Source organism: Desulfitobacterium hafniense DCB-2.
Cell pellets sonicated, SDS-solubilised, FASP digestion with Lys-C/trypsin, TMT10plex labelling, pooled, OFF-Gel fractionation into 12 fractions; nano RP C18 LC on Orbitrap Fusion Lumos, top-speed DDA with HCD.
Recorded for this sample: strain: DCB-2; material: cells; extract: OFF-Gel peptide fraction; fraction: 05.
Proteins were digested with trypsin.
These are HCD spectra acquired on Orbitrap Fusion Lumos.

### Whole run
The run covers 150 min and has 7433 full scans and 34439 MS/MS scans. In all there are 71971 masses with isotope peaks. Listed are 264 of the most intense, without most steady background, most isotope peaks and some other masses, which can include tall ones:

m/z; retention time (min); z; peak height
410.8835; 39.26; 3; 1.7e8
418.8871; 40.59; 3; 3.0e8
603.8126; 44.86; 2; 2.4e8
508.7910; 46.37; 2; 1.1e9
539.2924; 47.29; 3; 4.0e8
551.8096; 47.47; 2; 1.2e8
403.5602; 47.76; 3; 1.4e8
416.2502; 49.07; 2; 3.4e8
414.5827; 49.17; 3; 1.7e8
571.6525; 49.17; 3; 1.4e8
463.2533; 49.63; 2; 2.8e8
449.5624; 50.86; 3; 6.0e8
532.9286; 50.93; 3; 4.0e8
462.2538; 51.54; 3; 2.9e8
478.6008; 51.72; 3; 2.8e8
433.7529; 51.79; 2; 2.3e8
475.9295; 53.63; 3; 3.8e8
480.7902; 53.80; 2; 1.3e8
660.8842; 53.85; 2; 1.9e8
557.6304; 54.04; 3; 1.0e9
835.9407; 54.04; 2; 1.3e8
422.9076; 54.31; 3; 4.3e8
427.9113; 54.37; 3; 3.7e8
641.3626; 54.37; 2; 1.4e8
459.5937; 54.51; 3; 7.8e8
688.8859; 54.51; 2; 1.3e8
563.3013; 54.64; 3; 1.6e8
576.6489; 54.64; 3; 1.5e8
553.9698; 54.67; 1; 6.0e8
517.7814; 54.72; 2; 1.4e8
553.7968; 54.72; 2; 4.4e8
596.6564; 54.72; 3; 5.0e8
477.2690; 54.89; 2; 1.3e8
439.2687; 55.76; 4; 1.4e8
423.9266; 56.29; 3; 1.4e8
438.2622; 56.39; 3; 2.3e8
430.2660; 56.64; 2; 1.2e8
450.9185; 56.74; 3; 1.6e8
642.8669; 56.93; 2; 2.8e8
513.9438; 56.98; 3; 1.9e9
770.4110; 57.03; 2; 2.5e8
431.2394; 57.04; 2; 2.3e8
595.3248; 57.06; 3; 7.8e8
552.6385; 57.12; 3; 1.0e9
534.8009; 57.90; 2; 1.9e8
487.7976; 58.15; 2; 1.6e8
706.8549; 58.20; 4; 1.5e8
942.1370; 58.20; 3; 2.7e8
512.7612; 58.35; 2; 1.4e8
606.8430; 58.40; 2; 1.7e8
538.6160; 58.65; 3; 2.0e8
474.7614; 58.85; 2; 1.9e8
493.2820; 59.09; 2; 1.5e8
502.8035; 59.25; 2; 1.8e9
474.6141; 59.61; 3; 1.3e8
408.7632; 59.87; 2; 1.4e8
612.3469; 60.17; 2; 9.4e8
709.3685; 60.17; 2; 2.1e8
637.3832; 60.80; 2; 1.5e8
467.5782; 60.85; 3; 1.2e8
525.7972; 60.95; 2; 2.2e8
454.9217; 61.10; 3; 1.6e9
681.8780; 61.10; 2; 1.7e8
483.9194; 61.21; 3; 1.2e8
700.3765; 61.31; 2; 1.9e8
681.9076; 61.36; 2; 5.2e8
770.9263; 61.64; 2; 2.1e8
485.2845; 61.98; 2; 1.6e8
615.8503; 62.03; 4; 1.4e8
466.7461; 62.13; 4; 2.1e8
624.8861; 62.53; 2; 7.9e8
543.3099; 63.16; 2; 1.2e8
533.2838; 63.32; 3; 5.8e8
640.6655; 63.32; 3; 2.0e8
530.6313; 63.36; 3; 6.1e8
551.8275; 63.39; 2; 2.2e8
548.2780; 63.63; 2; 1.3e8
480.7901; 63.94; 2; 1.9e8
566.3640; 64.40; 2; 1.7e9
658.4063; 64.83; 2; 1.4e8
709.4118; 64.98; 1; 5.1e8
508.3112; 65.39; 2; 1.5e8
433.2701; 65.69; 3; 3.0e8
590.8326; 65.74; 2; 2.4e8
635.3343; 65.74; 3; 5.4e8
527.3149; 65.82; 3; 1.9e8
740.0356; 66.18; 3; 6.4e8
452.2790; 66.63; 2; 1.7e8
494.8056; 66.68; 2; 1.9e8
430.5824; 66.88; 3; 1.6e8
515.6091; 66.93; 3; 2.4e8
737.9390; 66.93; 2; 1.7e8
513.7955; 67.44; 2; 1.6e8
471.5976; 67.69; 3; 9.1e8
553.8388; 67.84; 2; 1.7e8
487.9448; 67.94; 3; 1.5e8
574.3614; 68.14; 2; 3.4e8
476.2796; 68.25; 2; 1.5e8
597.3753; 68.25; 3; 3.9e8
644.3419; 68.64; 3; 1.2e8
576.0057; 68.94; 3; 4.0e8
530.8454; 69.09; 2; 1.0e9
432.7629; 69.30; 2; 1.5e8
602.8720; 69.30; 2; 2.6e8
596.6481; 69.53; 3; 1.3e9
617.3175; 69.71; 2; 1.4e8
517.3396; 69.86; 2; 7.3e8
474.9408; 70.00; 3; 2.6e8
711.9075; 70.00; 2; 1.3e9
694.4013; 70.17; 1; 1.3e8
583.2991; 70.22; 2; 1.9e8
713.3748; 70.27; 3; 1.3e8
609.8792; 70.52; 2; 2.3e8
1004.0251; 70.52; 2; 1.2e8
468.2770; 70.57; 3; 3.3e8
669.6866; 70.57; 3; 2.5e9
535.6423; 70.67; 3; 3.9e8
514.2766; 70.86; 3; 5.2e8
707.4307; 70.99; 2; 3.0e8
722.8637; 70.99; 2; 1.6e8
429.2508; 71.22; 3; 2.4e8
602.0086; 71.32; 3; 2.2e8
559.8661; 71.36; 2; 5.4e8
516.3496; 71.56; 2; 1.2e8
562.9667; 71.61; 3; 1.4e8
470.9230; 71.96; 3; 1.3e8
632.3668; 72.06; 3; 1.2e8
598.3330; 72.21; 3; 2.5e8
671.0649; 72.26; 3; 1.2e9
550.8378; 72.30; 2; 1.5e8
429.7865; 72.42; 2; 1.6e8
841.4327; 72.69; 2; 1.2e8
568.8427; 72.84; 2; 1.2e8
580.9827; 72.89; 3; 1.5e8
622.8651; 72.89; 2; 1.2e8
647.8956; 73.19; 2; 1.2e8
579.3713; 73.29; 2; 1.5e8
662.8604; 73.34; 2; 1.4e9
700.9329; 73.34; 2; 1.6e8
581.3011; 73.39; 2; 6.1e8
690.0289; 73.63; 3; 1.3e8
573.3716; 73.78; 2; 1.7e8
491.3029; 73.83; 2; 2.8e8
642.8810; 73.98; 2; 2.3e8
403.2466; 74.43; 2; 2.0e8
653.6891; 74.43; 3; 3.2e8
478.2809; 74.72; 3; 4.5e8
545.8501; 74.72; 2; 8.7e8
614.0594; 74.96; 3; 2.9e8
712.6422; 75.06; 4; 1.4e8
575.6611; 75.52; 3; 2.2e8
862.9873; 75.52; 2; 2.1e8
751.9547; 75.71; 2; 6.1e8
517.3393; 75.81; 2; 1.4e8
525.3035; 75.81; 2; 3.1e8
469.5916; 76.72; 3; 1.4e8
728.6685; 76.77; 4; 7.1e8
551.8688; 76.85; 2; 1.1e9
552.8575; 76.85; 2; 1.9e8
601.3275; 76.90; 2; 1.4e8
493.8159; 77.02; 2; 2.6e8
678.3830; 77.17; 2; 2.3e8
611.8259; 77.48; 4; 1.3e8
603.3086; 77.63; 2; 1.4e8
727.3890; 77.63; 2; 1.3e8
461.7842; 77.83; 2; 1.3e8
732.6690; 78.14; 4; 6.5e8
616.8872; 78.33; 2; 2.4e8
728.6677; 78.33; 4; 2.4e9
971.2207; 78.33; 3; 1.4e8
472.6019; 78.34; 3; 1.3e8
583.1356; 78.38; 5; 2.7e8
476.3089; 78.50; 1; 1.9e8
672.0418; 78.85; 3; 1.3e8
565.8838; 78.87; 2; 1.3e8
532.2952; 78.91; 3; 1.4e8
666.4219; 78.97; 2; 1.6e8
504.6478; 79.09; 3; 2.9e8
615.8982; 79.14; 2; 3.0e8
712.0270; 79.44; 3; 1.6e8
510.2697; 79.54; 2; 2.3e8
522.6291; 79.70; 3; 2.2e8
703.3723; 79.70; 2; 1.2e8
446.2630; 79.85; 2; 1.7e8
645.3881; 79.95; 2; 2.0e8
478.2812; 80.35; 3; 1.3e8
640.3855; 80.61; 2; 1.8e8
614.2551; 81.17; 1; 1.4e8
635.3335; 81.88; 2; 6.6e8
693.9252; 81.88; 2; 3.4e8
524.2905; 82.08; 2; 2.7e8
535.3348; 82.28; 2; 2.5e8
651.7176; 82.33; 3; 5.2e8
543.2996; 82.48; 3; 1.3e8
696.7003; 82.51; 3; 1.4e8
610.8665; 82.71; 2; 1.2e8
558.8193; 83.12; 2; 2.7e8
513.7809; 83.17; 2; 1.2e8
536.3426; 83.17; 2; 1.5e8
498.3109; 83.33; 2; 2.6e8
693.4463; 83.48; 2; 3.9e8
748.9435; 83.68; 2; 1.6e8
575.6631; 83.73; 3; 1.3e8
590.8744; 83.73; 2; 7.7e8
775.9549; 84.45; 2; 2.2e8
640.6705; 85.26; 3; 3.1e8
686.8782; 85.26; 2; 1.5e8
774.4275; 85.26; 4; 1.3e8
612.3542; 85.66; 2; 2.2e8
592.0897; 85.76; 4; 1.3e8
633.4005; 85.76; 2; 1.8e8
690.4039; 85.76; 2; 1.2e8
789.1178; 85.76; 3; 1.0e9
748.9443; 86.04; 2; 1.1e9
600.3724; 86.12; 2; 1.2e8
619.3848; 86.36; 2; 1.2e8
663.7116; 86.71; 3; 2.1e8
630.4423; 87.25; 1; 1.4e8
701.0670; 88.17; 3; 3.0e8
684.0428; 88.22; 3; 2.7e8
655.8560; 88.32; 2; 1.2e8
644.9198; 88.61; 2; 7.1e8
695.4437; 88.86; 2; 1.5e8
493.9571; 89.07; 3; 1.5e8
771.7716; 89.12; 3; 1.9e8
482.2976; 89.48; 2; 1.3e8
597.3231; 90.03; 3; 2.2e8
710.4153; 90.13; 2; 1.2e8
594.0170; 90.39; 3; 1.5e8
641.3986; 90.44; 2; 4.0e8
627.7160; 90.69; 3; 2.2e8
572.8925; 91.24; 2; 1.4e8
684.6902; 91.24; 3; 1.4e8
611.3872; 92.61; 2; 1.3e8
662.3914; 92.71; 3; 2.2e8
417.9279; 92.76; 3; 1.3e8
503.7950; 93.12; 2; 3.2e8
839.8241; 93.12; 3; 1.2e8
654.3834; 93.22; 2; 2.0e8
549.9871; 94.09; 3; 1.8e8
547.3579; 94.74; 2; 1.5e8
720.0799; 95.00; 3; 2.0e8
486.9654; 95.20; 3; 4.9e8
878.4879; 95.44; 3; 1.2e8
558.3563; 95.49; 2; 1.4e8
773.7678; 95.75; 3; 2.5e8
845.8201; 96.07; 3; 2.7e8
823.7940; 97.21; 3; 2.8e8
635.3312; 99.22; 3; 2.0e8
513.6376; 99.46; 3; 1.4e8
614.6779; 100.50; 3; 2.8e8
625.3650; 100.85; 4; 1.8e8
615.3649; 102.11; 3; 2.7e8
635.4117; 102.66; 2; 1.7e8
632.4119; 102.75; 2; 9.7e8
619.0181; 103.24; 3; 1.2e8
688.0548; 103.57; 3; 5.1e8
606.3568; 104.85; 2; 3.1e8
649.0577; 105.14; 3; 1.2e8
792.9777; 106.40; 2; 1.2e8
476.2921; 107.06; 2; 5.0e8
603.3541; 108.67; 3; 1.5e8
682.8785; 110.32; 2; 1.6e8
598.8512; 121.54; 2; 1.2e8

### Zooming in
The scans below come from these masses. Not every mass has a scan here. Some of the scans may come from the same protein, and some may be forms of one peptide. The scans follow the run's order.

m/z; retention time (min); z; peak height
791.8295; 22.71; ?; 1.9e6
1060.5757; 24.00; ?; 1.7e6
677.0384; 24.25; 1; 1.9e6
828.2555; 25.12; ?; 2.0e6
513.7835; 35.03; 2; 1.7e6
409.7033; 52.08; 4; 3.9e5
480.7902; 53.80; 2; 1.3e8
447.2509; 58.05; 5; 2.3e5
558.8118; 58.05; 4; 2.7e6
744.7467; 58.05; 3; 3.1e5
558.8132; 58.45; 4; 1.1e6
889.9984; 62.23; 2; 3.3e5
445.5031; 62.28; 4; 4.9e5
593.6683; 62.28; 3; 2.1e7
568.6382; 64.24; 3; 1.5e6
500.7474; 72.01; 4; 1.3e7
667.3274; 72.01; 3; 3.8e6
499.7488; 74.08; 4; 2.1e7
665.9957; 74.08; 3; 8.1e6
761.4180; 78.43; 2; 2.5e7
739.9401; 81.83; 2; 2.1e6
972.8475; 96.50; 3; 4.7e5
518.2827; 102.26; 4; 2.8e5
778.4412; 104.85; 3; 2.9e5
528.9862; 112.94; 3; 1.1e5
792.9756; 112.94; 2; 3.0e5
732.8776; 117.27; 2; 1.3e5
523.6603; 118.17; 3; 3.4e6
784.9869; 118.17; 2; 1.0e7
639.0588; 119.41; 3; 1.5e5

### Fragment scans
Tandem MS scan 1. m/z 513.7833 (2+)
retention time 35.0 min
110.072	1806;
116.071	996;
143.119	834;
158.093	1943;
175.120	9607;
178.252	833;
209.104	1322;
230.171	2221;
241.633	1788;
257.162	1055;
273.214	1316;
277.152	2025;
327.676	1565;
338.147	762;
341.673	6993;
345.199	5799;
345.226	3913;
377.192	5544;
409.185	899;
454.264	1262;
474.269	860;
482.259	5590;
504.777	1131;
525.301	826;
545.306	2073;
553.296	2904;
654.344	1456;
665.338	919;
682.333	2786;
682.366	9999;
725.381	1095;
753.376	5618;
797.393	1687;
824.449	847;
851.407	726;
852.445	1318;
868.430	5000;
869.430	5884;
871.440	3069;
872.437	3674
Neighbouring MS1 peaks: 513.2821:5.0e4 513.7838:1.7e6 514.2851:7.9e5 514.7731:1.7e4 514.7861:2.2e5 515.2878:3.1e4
Peak assignments:
mz,ion
110.072,imm H
158.093,y1-17
175.120,y1
209.104,internal-HA
230.171,tag ion
257.162,y2-17
338.147,internal-HAE
341.673,b4^2+
345.199,b1
345.226,y3
377.192,b5^2+
409.185,internal-HAEA
454.264,a2
474.269,y4
482.259,b2
504.777,precursor-18^2+
525.301,a3
545.306,y5
553.296,b3
654.344,a4
665.338,y6-17
682.333,b4
682.366,y6
725.381,a5
753.376,b5
824.449,a6
852.445,b6
Proposed sequence: [TMT6plex]-DHAEAVR 0.99
Source protein: GTP cyclohydrolase 1 type 2 homolog (Dhaf_4214, B8FTX9)

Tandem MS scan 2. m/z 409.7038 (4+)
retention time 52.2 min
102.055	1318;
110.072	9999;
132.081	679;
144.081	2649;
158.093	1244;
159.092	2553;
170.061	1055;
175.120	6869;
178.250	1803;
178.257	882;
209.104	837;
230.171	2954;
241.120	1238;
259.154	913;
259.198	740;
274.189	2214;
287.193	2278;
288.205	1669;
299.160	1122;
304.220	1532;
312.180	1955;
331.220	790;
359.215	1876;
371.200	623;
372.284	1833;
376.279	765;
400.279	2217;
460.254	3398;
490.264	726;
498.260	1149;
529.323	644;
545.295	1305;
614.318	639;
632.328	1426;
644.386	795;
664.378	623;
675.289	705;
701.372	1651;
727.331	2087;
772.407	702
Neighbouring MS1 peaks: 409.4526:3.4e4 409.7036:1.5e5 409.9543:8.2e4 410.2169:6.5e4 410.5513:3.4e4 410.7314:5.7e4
Peak assignments:
mz,ion
102.055,imm E
110.072,imm H
158.093,y1-17
159.092,imm W
175.120,y1
209.104,internal-AH
230.171,tag ion
241.120,y3-17^2+
259.198,a1
287.193,b1
312.180,y2
372.284,a2
400.279,b2
498.260,y3
529.323,b3
701.372,b5
727.331,y6
772.407,b6
Proposed sequence: [TMT6plex]-GIEGDAHGGDWHR 0.99
Source protein: MOSC domain containing protein (Dhaf_1402, B8FNT3)

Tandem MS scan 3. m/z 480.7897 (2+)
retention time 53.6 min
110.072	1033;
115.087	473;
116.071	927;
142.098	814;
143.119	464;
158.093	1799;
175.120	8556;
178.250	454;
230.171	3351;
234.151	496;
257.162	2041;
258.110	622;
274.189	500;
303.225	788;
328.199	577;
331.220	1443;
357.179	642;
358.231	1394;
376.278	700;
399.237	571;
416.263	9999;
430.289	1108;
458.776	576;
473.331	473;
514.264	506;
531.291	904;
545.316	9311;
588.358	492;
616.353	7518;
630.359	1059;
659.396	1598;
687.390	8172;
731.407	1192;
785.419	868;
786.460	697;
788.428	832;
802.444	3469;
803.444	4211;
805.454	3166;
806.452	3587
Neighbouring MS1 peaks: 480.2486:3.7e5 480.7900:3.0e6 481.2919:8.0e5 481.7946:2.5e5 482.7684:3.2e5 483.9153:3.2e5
Peak assignments:
mz,ion
158.093,y1-17
175.120,y1
230.171,tag ion
257.162,y2-17
258.110,internal-DAA
274.189,y2
303.225,a1
328.199,y3-17
331.220,b1
357.179,internal-VDAA
399.237,y4-17
416.263,y4
430.289,b2
514.264,y5-17
531.291,y5
545.316,b3
588.358,a4
616.353,b4
630.359,y6
659.396,a5
687.390,b5
786.460,b6
Proposed sequence: [TMT6plex]-TVDAAVR 0.99
Source protein: Probable cell division protein WhiA (whiA, B8FXW4)

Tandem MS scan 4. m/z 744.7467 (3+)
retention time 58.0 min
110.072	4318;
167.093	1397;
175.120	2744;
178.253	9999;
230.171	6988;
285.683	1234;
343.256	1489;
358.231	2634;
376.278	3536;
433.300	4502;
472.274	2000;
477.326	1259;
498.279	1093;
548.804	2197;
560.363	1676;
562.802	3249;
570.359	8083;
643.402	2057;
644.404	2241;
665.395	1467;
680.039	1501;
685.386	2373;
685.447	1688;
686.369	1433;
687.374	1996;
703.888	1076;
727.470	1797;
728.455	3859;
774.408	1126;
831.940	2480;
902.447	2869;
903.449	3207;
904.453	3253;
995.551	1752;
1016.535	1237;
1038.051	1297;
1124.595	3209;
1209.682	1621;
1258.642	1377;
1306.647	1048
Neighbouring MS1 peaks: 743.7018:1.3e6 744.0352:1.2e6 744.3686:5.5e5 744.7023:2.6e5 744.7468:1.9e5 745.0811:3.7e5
Peak assignments:
mz,ion
110.072,imm H
230.171,tag ion
285.683,y3^2+
358.231,b1
376.278,y1
433.300,y2
498.279,b7^2+
562.802,b8^2+
570.359,y3
665.395,b4-17
685.386,y4
831.940,b14^2+
995.551,b7
1124.595,b8
Proposed sequence: [TMT6plex]-QPARPSEEIPAAAN[Deamidated]HGK[TMT6plex] 0.90
Source protein: Polymer-forming cytoskeletal protein (Dhaf_4436, B8FVN9)

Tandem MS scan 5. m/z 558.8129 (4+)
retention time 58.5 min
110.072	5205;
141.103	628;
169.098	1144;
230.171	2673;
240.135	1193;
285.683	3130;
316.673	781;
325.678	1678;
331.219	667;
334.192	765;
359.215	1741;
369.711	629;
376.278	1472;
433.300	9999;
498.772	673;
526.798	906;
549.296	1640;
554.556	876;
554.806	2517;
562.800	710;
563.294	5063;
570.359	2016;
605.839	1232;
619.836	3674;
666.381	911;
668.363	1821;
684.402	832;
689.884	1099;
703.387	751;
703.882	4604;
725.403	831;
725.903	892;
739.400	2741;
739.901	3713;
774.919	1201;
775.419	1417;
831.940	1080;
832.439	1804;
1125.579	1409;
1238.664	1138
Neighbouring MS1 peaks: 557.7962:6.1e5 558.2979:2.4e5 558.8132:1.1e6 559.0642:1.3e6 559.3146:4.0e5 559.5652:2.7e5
The same neutral mass as scan 4, in a different charge state and at about the same time. A modification may sit on another residue here, which would move the fragments between the two sites. Recurring here: that scan's b14^2+, y1, y2, y3 and y3^2+.
Peak assignments:
mz,ion
110.072,imm H
141.103,internal-PA-28
169.098,internal-PA
230.171,tag ion
240.135,internal-PAA
285.683,y3^2+
331.219,a1
334.192,y4-17^2+
359.215,b1
369.711,y5-17^2+
376.278,y1
433.300,y2
498.772,b7^2+
554.556,precursor-17^4+
563.294,b8^2+
570.359,y3
619.836,b9^2+
666.381,b4-17
668.363,b10^2+
684.402,y4
703.882,b11^2+
739.400,b12^2+
739.901,b12^2+ iso1
774.919,b13^2+
775.419,y13^2+
831.940,b14^2+
832.439,b14^2+ iso1
1125.579,b8
1238.664,b9
Proposed sequence: [TMT6plex]-Q[Deamidated]PARPSEEIPAAANHGK[TMT6plex] 0.99
Source protein: Polymer-forming cytoskeletal protein (Dhaf_4436, B8FVN9)

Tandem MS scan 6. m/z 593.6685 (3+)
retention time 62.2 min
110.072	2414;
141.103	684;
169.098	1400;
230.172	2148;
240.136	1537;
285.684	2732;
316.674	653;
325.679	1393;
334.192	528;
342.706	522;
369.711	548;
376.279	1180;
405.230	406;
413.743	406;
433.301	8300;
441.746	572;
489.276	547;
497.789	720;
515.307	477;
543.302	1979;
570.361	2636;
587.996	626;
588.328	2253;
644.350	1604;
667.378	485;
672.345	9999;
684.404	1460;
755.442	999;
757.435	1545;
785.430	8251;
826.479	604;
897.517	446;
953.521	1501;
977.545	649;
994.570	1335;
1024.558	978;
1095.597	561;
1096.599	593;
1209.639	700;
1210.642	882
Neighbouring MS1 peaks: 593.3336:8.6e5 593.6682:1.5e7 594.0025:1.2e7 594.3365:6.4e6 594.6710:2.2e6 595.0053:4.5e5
Compared with scan 4, the neutral mass is about 453.23 Da lighter. The peaks in common include scan 4's y1, y2, y3 and y3^2+.
Peak assignments:
mz,ion
110.072,imm H
141.103,internal-PA-28
169.098,internal-PA
230.172,tag ion
240.136,internal-PAA
285.684,y3^2+
334.192,y4-17^2+
342.706,y4^2+
369.711,y5-17^2+
376.279,y1
405.230,y6-17^2+
413.743,y6^2+
433.301,y2
489.276,y8-17^2+
497.789,y8^2+
515.307,a3
543.302,b3
570.361,y3
587.996,precursor-17^3+
644.350,a4
667.378,y4-17
672.345,b4
684.404,y4
755.442,y5
757.435,a5
785.430,b5
826.479,y6
897.517,y7
953.521,b7
977.545,y8-17
994.570,y8
1024.558,b8
1095.597,b9
1096.599,b9 iso1
1209.639,b10
1210.642,b10 iso1
Proposed sequence: [TMT6plex]-PSEEIPAAANHGK[TMT6plex] 0.99
Source protein: Polymer-forming cytoskeletal protein (Dhaf_4436, B8FVN9)

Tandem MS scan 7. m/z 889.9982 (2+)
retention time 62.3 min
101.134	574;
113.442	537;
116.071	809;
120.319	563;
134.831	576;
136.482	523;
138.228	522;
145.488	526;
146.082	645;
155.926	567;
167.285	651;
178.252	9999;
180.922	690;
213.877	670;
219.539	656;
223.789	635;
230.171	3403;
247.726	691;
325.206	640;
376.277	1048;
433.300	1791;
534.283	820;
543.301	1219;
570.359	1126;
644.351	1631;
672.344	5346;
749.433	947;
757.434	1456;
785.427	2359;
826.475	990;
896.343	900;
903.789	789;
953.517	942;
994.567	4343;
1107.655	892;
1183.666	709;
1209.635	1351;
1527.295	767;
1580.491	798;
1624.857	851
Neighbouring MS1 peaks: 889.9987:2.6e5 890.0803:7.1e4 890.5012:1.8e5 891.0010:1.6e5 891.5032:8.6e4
The same neutral mass as scan 6, at another charge and at about the same time. The peaks in common include scan 6's b5, b7, b10, y1, y2, y3, y6 and y8.
Peak assignments:
mz,ion
230.171,tag ion
376.277,y1
433.300,y2
543.301,b3
570.359,y3
644.351,a4
672.344,b4
757.434,a5
785.427,b5
826.475,y6
953.517,b7
994.567,y8
1107.655,y9
1209.635,b10
Proposed sequence: [TMT6plex]-PSEEIPAAANHGK[TMT6plex] 0.99
Source protein: Polymer-forming cytoskeletal protein (Dhaf_4436, B8FVN9)

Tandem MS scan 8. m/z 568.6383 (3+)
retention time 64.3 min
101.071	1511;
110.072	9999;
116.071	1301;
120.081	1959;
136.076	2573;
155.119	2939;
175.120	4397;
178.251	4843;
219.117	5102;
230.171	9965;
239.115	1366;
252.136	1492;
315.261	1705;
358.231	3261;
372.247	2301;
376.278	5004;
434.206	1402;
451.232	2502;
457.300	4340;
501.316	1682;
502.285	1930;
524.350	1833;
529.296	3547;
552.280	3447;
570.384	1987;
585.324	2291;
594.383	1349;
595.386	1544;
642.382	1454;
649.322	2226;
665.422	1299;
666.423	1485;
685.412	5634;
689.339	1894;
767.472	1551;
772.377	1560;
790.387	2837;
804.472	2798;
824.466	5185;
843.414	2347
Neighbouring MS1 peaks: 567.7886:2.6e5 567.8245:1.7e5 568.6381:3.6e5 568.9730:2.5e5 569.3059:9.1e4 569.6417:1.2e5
Peak assignments:
mz,ion
101.071,imm Q
110.072,imm H
120.081,imm F
230.171,tag ion
358.231,b1
434.206,y3-17
451.232,y3
457.300,b2
552.280,y4
570.384,b3
685.412,b4
689.339,y5
772.377,y6-18
790.387,y6
Proposed sequence: [TMT6plex]-QVIDTQTHTFRE 0.99
Source protein: Transcriptional regulator, XRE family (Dhaf_2097, B8FRZ5)

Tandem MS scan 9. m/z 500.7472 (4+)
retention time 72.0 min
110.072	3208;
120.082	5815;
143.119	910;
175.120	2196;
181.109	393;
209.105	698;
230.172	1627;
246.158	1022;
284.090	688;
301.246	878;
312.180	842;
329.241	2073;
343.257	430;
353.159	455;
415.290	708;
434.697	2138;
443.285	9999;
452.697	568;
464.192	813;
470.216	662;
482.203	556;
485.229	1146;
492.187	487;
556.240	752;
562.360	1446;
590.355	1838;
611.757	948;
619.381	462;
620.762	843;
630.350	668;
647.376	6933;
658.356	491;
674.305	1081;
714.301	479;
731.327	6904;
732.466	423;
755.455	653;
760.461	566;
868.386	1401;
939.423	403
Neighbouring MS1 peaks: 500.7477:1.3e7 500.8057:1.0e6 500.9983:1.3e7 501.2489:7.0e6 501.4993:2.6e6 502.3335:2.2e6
Peak assignments:
mz,ion
110.072,imm H
120.082,imm F
175.120,y1
181.109,internal-AH-28
209.105,internal-AH
230.172,tag ion
301.246,a1
312.180,y2
329.241,b1
415.290,a2
434.697,y7^2+
443.285,b2
470.216,y8^2+
485.229,y3-17
556.240,y10^2+
562.360,a3
590.355,b3
611.757,y11-18^2+
619.381,a4
620.762,y11^2+
630.350,b4-17
647.376,b4
674.305,y5
714.301,y6-17
731.327,y6
732.466,a5
760.461,b5
868.386,y7
939.423,y8
Proposed sequence: [TMT6plex]-VNFGIEGDAHGGDW[Trp->Kynurenin]HR 0.90
Source protein: MOSC domain containing protein (Dhaf_1402, B8FNT3)

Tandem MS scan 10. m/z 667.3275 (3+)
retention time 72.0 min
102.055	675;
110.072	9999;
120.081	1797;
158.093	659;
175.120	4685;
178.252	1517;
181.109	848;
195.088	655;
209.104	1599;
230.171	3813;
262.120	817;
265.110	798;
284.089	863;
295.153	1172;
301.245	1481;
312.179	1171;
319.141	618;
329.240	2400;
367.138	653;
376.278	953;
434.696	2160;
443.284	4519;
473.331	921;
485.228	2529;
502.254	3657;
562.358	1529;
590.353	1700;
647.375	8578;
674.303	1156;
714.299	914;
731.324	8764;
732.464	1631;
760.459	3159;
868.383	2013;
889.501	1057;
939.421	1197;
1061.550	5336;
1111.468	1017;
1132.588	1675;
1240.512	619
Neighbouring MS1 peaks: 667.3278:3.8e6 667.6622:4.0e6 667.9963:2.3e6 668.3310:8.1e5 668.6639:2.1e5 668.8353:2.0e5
The same neutral mass as scan 9, in a different charge state and at about the same time. Recurring here: that scan's b5, y1, y2, y5, y6, y7, y7^2+ and y8.
Peak assignments:
mz,ion
102.055,imm E
110.072,imm H
120.081,imm F
158.093,y1-17
175.120,y1
181.109,internal-AH-28
195.088,internal-HG
209.104,internal-AH
230.171,tag ion
262.120,internal-NF
295.153,y2-17
301.245,a1
312.179,y2
319.141,internal-NFG
329.240,b1
367.138,internal-HGGD
434.696,y7^2+
443.284,b2
485.228,y3-17
502.254,y3
562.358,a3
590.353,b3
647.375,b4
674.303,y5
714.299,y6-17
731.324,y6
732.464,a5
760.459,b5
868.383,y7
889.501,b6
939.421,y8
1061.550,b8
1111.468,y10
1132.588,b9
1240.512,y11
Proposed sequence: [TMT6plex]-VNFGIEGDAHGGDW[Trp->Kynurenin]HR 0.90
Source protein: MOSC domain containing protein (Dhaf_1402, B8FNT3)

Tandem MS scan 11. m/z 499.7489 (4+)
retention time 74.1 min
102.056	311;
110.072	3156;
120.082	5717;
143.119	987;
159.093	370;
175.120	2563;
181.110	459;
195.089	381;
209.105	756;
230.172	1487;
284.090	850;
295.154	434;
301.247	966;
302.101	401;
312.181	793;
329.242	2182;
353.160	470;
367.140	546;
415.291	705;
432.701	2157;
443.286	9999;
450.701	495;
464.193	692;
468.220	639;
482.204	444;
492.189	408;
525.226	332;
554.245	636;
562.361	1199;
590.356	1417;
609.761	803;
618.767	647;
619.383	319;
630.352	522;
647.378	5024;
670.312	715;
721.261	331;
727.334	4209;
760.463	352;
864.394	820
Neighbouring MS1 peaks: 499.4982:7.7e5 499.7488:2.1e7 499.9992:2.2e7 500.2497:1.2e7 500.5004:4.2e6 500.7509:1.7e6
Against scan 9, this peptide measures about 3.99 Da lighter. Shared peaks include scan 9's b1, b2, b3, b4, b5, y1 and y2. Moved by the same mass, divided by the ion's charge: scan 9's y5 to 670.312, y6 to 727.334, y7 to 864.394, y7^2+ to 432.701, y8^2+ to 468.220.
Peak assignments:
mz,ion
102.056,imm E
110.072,imm H
120.082,imm F
159.093,imm W
175.120,y1
181.110,internal-AH-28
195.089,internal-HG
209.105,internal-AH
230.172,tag ion
284.090,internal-EGD-18
295.154,y2-17
301.247,a1
302.101,internal-EGD
312.181,y2
329.242,b1
367.140,internal-HGGD
415.291,a2
432.701,y7^2+
443.286,b2
468.220,y8^2+
554.245,y10^2+
562.361,a3
590.356,b3
609.761,y11-18^2+
618.767,y11^2+
619.383,a4
630.352,b4-17
647.378,b4
670.312,y5
727.334,y6
760.463,b5
864.394,y7
Proposed sequence: [TMT6plex]-VNFGIEGDAHGGDWHR 0.99
Source protein: MOSC domain containing protein (Dhaf_1402, B8FNT3)

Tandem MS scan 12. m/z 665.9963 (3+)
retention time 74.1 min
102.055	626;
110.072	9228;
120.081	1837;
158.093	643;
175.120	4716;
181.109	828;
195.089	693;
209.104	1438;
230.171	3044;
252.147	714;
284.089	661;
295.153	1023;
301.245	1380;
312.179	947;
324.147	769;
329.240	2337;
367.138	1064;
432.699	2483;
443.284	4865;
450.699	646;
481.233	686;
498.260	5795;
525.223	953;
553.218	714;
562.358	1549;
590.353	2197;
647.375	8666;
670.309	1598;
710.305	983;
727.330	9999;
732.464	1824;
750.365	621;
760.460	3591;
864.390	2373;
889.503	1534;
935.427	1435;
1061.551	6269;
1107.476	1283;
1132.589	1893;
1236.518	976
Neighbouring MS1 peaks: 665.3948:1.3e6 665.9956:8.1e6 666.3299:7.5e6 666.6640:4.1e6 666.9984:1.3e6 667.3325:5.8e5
The same neutral mass as scan 11, in a different charge state and at about the same time. The peaks in common include that scan's b4, b5, y1, y2, y5, y6, y7 and y7^2+.
Peak assignments:
mz,ion
102.055,imm E
110.072,imm H
120.081,imm F
158.093,y1-17
175.120,y1
181.109,internal-AH-28
195.089,internal-HG
209.104,internal-AH
230.171,tag ion
295.153,y2-17
301.245,a1
312.179,y2
324.147,internal-WH
329.240,b1
367.138,internal-HGGD
432.699,y7^2+
443.284,b2
481.233,y3-17
498.260,y3
562.358,a3
590.353,b3
647.375,b4
670.309,y5
710.305,y6-17
727.330,y6
732.464,a5
760.460,b5
864.390,y7
889.503,b6
935.427,y8
1061.551,b8
1107.476,y10
1132.589,b9
1236.518,y11
Proposed sequence: [TMT6plex]-VNFGIEGDAHGGDWHR 0.99
Source protein: MOSC domain containing protein (Dhaf_1402, B8FNT3)

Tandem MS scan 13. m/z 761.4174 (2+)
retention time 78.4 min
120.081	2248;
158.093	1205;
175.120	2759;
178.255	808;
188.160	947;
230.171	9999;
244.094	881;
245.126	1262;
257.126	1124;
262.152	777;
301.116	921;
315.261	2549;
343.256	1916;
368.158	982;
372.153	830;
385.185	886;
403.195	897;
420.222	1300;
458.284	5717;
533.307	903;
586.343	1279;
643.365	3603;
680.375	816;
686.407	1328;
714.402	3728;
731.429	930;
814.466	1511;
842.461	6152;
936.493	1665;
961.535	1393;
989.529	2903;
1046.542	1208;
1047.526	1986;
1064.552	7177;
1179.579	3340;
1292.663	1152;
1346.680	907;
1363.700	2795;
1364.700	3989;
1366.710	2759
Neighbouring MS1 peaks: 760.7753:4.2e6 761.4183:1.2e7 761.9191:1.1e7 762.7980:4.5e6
Peak assignments:
mz,ion
120.081,imm F
158.093,y1-17
175.120,y1
230.171,tag ion
244.094,internal-DQ
245.126,y2-17
257.126,internal-QGA
262.152,y2
301.116,internal-DQG
315.261,a1
343.256,b1
372.153,internal-DQGA
385.185,internal-QGAQ
403.195,y4-17
420.222,y4
458.284,b2
533.307,y5
586.343,b3
643.365,b4
680.375,y6
686.407,a5
714.402,b5
814.466,a6
842.461,b6
936.493,y9
961.535,a7
989.529,b7
1046.542,y10-18
1047.526,y10-17
1064.552,y10
1179.579,y11
Proposed sequence: [TMT6plex]-IDQGAQFIGTSR 0.99
Source protein: Polymer-forming cytoskeletal protein (Dhaf_4436, B8FVN9)

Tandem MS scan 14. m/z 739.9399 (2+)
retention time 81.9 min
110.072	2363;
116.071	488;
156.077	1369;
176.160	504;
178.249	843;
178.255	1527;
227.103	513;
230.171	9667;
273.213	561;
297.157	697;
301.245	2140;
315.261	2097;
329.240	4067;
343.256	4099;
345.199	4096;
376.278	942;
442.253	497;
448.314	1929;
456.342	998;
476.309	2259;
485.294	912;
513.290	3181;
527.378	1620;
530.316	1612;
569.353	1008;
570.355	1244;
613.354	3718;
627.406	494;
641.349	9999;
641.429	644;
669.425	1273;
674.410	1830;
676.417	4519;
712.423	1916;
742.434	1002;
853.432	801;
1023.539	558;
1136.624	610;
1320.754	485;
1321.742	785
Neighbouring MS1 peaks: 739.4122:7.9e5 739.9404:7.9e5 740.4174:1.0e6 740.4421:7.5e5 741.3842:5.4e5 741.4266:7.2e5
Peak assignments:
mz,ion
230.171,tag ion
315.261,a1
343.256,b1
376.278,y1
456.342,b2
527.378,b3
853.432,y5
1023.539,y7
1136.624,y8
Proposed sequence: [TMT6plex]-IIAVC[Carbamidomethyl]TSEK[TMT6plex] 0.90
Source protein: MOSC domain containing protein (Dhaf_1402, B8FNT3)

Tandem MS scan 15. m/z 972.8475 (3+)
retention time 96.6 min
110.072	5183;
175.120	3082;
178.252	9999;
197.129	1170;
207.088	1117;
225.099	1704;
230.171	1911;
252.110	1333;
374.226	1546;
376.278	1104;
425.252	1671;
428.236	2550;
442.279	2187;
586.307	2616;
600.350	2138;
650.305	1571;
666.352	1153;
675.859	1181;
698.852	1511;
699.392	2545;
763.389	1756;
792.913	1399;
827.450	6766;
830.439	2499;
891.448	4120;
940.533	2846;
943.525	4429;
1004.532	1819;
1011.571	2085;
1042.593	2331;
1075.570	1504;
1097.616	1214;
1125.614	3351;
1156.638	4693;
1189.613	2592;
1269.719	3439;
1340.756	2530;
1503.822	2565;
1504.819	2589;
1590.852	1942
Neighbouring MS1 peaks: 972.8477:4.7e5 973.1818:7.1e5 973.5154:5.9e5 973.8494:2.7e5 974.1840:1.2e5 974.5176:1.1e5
Peak assignments:
mz,ion
110.072,imm H
175.120,y1
197.129,internal-PV
207.088,internal-HS-18
225.099,internal-HS
230.171,tag ion
252.110,internal-NH
425.252,y4-17
428.236,b2-64
442.279,y4
586.307,b4-64
600.350,y6
650.305,b4
699.392,b5-64
763.389,b5
827.450,b6-64
830.439,y8
891.448,b6
940.533,b7-64
943.525,y9
1004.532,b7
1011.571,b8-64
1042.593,y10
1075.570,b8
1125.614,b9-64
1156.638,y11
1189.613,b9
1269.719,y12
1340.756,y13
1503.822,y14
1504.819,y14 iso1
1590.852,y15
Proposed sequence: [TMT6plex]-M[Oxidation]DGTLQIANHSYALNVITESAPVAR 0.99
Source protein: Probable cell division protein WhiA (whiA, B8FXW4)

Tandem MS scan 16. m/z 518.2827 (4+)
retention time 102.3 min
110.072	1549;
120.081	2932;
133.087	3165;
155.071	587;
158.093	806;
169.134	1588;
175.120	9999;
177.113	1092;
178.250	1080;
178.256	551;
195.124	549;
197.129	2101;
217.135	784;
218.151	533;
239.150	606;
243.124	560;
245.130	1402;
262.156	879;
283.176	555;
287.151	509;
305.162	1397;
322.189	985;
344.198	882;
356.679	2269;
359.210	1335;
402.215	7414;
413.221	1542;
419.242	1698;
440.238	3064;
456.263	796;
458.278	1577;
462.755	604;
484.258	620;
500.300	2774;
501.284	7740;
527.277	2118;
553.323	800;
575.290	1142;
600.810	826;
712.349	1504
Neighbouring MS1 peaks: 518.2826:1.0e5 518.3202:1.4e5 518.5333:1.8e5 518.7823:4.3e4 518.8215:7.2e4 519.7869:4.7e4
Peak assignments:
mz,ion
110.072,imm H
120.081,imm F
158.093,y1-17
175.120,y1
356.679,b4^2+
413.221,b5^2+
440.238,y4
462.755,b6^2+
527.277,b7^2+
553.323,y5
575.290,b3
600.810,b8^2+
712.349,b4
Proposed sequence: [TMT6plex]-ESEHIVEFLGFIGAHR 0.99
Source protein: Probable cell division protein WhiA (whiA, B8FXW4)

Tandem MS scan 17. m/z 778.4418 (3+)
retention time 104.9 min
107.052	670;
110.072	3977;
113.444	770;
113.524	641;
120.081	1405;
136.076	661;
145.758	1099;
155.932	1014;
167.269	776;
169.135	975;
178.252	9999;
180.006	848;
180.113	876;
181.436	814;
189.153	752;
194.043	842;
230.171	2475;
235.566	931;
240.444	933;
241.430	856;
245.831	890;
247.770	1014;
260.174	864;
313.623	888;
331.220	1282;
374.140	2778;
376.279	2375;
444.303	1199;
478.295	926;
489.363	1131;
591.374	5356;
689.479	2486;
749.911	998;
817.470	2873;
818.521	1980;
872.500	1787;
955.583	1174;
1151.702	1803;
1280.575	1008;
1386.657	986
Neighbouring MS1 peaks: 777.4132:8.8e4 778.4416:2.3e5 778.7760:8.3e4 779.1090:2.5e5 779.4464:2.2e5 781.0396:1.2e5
Peak assignments:
mz,ion
110.072,imm H
120.081,imm F
230.171,tag ion
331.220,b1
374.140,internal-PEM[Oxidation]
376.279,y1
444.303,b2
478.295,y6^2+
489.363,y2
591.374,b3
689.479,y4
817.470,b5
818.521,y5
955.583,y6
1151.702,y8
Proposed sequence: [TMT6plex]-TLFPEM[Oxidation]FAPVHESILK[TMT6plex] 0.98
Source protein: tRNA (guanine-N(1)-)-methyltransferase (trmD, Q24UA9)

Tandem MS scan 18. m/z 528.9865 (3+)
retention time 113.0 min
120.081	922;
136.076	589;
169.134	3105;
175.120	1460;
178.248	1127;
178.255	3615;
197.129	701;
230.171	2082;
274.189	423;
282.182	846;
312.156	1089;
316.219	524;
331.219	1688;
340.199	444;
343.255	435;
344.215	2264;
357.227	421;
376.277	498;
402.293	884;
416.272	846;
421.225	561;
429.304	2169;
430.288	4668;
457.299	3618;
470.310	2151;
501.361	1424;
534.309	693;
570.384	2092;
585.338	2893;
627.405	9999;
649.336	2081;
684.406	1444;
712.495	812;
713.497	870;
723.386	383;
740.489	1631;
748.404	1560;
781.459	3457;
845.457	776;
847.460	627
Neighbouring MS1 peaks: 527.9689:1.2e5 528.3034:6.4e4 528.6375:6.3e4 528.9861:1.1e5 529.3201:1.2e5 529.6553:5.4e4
Peak assignments:
mz,ion
169.134,internal-PV-28
175.120,y1
197.129,internal-PV
230.171,tag ion
274.189,y2
312.156,internal-PVD
316.219,a1
344.215,b1
357.227,y3-64
421.225,y3
429.304,a2
457.299,b2
470.310,y4-64
534.309,y4
570.384,b3
585.338,y5-64
627.405,b4
649.336,y5
684.406,y6-64
712.495,a5
740.489,b5
748.404,y6
781.459,y7-64
845.457,y7
Proposed sequence: [TMT6plex]-NLLGLPVDIM[Oxidation]VR 0.99
Source protein: Probable cell division protein WhiA (whiA, B8FXW4)

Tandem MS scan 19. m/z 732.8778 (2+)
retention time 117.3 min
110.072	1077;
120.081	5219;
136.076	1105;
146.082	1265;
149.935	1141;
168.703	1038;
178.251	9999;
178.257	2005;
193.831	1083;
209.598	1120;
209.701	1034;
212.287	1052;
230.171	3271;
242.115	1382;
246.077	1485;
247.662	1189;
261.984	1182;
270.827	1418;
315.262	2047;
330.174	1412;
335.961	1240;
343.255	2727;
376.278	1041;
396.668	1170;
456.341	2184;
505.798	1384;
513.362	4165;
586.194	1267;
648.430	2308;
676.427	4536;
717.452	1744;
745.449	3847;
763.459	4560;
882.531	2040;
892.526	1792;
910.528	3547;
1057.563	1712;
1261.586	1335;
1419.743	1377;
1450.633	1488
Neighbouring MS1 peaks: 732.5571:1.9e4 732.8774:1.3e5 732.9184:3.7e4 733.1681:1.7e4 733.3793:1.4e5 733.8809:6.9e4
Peak assignments:
mz,ion
120.081,imm F
136.076,imm Y
230.171,tag ion
315.262,a1
343.255,b1
456.341,b2
513.362,b3
648.430,a4
676.427,b4
745.449,b5-18
763.459,b5
882.531,a6
910.528,b6
1057.563,b7
Proposed sequence: [TMT6plex]-ILGYSFM[Oxidation]QNF 0.99
Source protein: Global transcriptional regulator CodY (codY, B8FRG7)

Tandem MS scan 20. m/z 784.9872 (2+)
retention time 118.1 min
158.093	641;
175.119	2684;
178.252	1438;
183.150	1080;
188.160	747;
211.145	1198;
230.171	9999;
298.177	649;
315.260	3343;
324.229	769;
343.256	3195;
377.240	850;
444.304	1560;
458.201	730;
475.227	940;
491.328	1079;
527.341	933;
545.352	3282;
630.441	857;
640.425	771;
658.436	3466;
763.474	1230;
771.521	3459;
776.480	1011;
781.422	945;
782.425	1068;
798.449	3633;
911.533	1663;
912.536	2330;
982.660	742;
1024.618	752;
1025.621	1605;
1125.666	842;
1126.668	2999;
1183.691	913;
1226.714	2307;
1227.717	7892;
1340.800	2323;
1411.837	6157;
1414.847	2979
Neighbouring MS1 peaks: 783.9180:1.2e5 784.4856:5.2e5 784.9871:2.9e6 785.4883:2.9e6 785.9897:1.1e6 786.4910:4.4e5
Peak assignments:
mz,ion
158.093,y1-17
175.119,y1
183.150,internal-LP-28
211.145,internal-LP
230.171,tag ion
315.260,a1
324.229,internal-ILP
343.256,b1
444.304,b2
458.201,y5-17
475.227,y5
527.341,b3-18
545.352,b3
630.441,a4
640.425,b4-18
658.436,b4
771.521,b5
781.422,y8-17
798.449,y8
911.533,y9
1024.618,y10
1125.666,y11
1226.714,y12
Proposed sequence: [TMT6plex]-ITTILPILGGGER 0.99
Source protein: Global transcriptional regulator CodY (codY, B8FRG7)

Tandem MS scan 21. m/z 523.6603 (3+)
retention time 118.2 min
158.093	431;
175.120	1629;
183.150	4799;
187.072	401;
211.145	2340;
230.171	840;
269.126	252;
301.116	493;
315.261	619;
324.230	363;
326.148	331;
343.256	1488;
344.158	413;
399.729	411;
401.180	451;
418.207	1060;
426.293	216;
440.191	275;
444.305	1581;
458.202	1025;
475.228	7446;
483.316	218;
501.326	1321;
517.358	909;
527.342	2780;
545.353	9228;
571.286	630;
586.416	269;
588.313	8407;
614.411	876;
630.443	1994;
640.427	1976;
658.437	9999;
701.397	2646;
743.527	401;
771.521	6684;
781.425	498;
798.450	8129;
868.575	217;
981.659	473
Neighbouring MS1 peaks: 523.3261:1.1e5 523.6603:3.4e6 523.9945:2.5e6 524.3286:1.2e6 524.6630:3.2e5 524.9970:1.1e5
The same neutral mass as scan 20, at another charge and at about the same time. The peaks in common include that scan's b1, b2, b3, b4, b5, y1, y5 and y8.
Peak assignments:
mz,ion
158.093,y1-17
175.120,y1
183.150,internal-LP-28
187.072,internal-GE
211.145,internal-LP
230.171,tag ion
301.116,internal-GGGE
315.261,a1
324.230,internal-ILP
343.256,b1
344.158,y3-17
399.729,y8^2+
401.180,y4-17
418.207,y4
426.293,b2-18
444.305,b2
458.202,y5-17
475.228,y5
517.358,a3
527.342,b3-18
545.353,b3
571.286,y6-17
588.313,y6
630.443,a4
640.427,b4-18
658.437,b4
701.397,y7
743.527,a5
771.521,b5
781.425,y8-17
798.450,y8
868.575,b6
981.659,b7
Proposed sequence: [TMT6plex]-ITTILPILGGGER 0.99
Source protein: Global transcriptional regulator CodY (codY, B8FRG7)

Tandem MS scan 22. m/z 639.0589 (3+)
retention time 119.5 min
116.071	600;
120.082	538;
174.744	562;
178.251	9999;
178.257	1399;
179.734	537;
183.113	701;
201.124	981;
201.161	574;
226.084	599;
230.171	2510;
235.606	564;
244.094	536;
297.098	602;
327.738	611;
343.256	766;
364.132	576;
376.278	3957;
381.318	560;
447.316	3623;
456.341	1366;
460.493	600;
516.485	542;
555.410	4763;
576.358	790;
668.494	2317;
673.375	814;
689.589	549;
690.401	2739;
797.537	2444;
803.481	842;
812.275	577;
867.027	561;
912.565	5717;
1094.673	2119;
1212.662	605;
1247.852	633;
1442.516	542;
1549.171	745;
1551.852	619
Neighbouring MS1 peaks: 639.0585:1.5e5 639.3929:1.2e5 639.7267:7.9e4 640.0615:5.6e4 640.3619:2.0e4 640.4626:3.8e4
Peak assignments:
mz,ion
183.113,internal-LS-18
201.124,internal-LS
226.084,internal-NE-18
230.171,tag ion
244.094,internal-NE
343.256,b1
376.278,y1
447.316,y2
456.341,b2
555.410,b3
576.358,y3
668.494,b4
673.375,y4-17
690.401,y4
797.537,b5
803.481,y5
912.565,b6
1094.673,b8-18
Proposed sequence: [TMT6plex]-LIVLEDLSLNEAK[TMT6plex] 0.99
Source protein: Large ribosomal subunit protein uL4 (rplD, B8G1W7)

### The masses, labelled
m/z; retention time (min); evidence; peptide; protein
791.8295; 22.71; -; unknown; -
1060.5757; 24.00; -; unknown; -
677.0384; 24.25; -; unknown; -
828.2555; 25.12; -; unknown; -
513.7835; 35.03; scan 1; [TMT6plex]-DHAEAVR; GTP cyclohydrolase 1 type 2 homolog (B8FTX9)
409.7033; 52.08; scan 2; [TMT6plex]-GIEGDAHGGDWHR; MOSC domain containing protein (B8FNT3)
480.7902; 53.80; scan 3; [TMT6plex]-TVDAAVR; whiA
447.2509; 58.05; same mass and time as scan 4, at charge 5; [TMT6plex]-QPARPSEEIPAAAN[Deamidated]HGK[TMT6plex]; Polymer-forming cytoskeletal protein (B8FVN9)
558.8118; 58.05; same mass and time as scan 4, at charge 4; [TMT6plex]-QPARPSEEIPAAAN[Deamidated]HGK[TMT6plex]; Polymer-forming cytoskeletal protein (B8FVN9)
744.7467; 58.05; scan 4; [TMT6plex]-QPARPSEEIPAAAN[Deamidated]HGK[TMT6plex]; Polymer-forming cytoskeletal protein (B8FVN9)
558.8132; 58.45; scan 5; [TMT6plex]-Q[Deamidated]PARPSEEIPAAANHGK[TMT6plex]; Polymer-forming cytoskeletal protein (B8FVN9)
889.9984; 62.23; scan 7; [TMT6plex]-PSEEIPAAANHGK[TMT6plex]; Polymer-forming cytoskeletal protein (B8FVN9)
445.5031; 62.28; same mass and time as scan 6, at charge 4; [TMT6plex]-PSEEIPAAANHGK[TMT6plex]; Polymer-forming cytoskeletal protein (B8FVN9)
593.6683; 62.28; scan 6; [TMT6plex]-PSEEIPAAANHGK[TMT6plex]; Polymer-forming cytoskeletal protein (B8FVN9)
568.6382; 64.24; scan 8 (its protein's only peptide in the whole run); [TMT6plex]-QVIDTQTHTFRE; Transcriptional regulator, XRE family (B8FRZ5) (rests on one peptide)
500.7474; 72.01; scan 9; [TMT6plex]-VNFGIEGDAHGGDW[Trp->Kynurenin]HR; MOSC domain containing protein (B8FNT3)
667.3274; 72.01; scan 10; [TMT6plex]-VNFGIEGDAHGGDW[Trp->Kynurenin]HR; MOSC domain containing protein (B8FNT3)
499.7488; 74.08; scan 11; [TMT6plex]-VNFGIEGDAHGGDWHR; MOSC domain containing protein (B8FNT3)
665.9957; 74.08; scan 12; [TMT6plex]-VNFGIEGDAHGGDWHR; MOSC domain containing protein (B8FNT3)
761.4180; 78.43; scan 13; [TMT6plex]-IDQGAQFIGTSR; Polymer-forming cytoskeletal protein (B8FVN9)
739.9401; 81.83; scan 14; [TMT6plex]-IIAVC[Carbamidomethyl]TSEK[TMT6plex]; MOSC domain containing protein (B8FNT3)
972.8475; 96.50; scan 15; [TMT6plex]-M[Oxidation]DGTLQIANHSYALNVITESAPVAR; whiA
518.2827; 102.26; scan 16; [TMT6plex]-ESEHIVEFLGFIGAHR; whiA
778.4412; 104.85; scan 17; [TMT6plex]-TLFPEM[Oxidation]FAPVHESILK[TMT6plex]; trmD
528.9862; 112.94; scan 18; [TMT6plex]-NLLGLPVDIM[Oxidation]VR; whiA
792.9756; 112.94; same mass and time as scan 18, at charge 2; [TMT6plex]-NLLGLPVDIM[Oxidation]VR; whiA
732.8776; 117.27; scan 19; [TMT6plex]-ILGYSFM[Oxidation]QNF; codY
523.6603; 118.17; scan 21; [TMT6plex]-ITTILPILGGGER; codY
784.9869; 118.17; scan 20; [TMT6plex]-ITTILPILGGGER; codY
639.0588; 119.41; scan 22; [TMT6plex]-LIVLEDLSLNEAK[TMT6plex]; rplD

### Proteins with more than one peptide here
- Scans 2, 9, 10, 11, 12 and 14: 3 peptides of MOSC domain containing protein (Dhaf_1402, B8FNT3). These scans cover residues 4-12 and 27-42 of its 144 residues.
- Scans 3, 15, 16 and 18: 4 peptides of Probable cell division protein WhiA (whiA, B8FXW4). These scans cover residues 32-56, 64-75, 187-202 and 234-240 of its 317 residues.
- Scans 4, 5, 6, 7 and 13: 3 peptides of Polymer-forming cytoskeletal protein (Dhaf_4436, B8FVN9). These scans cover residues 109-120 and 127-143 of its 187 residues.
- Scans 19, 20 and 21: 2 peptides of Global transcriptional regulator CodY (codY, B8FRG7). These scans cover residues 49-58 and 112-124 of its 262 residues.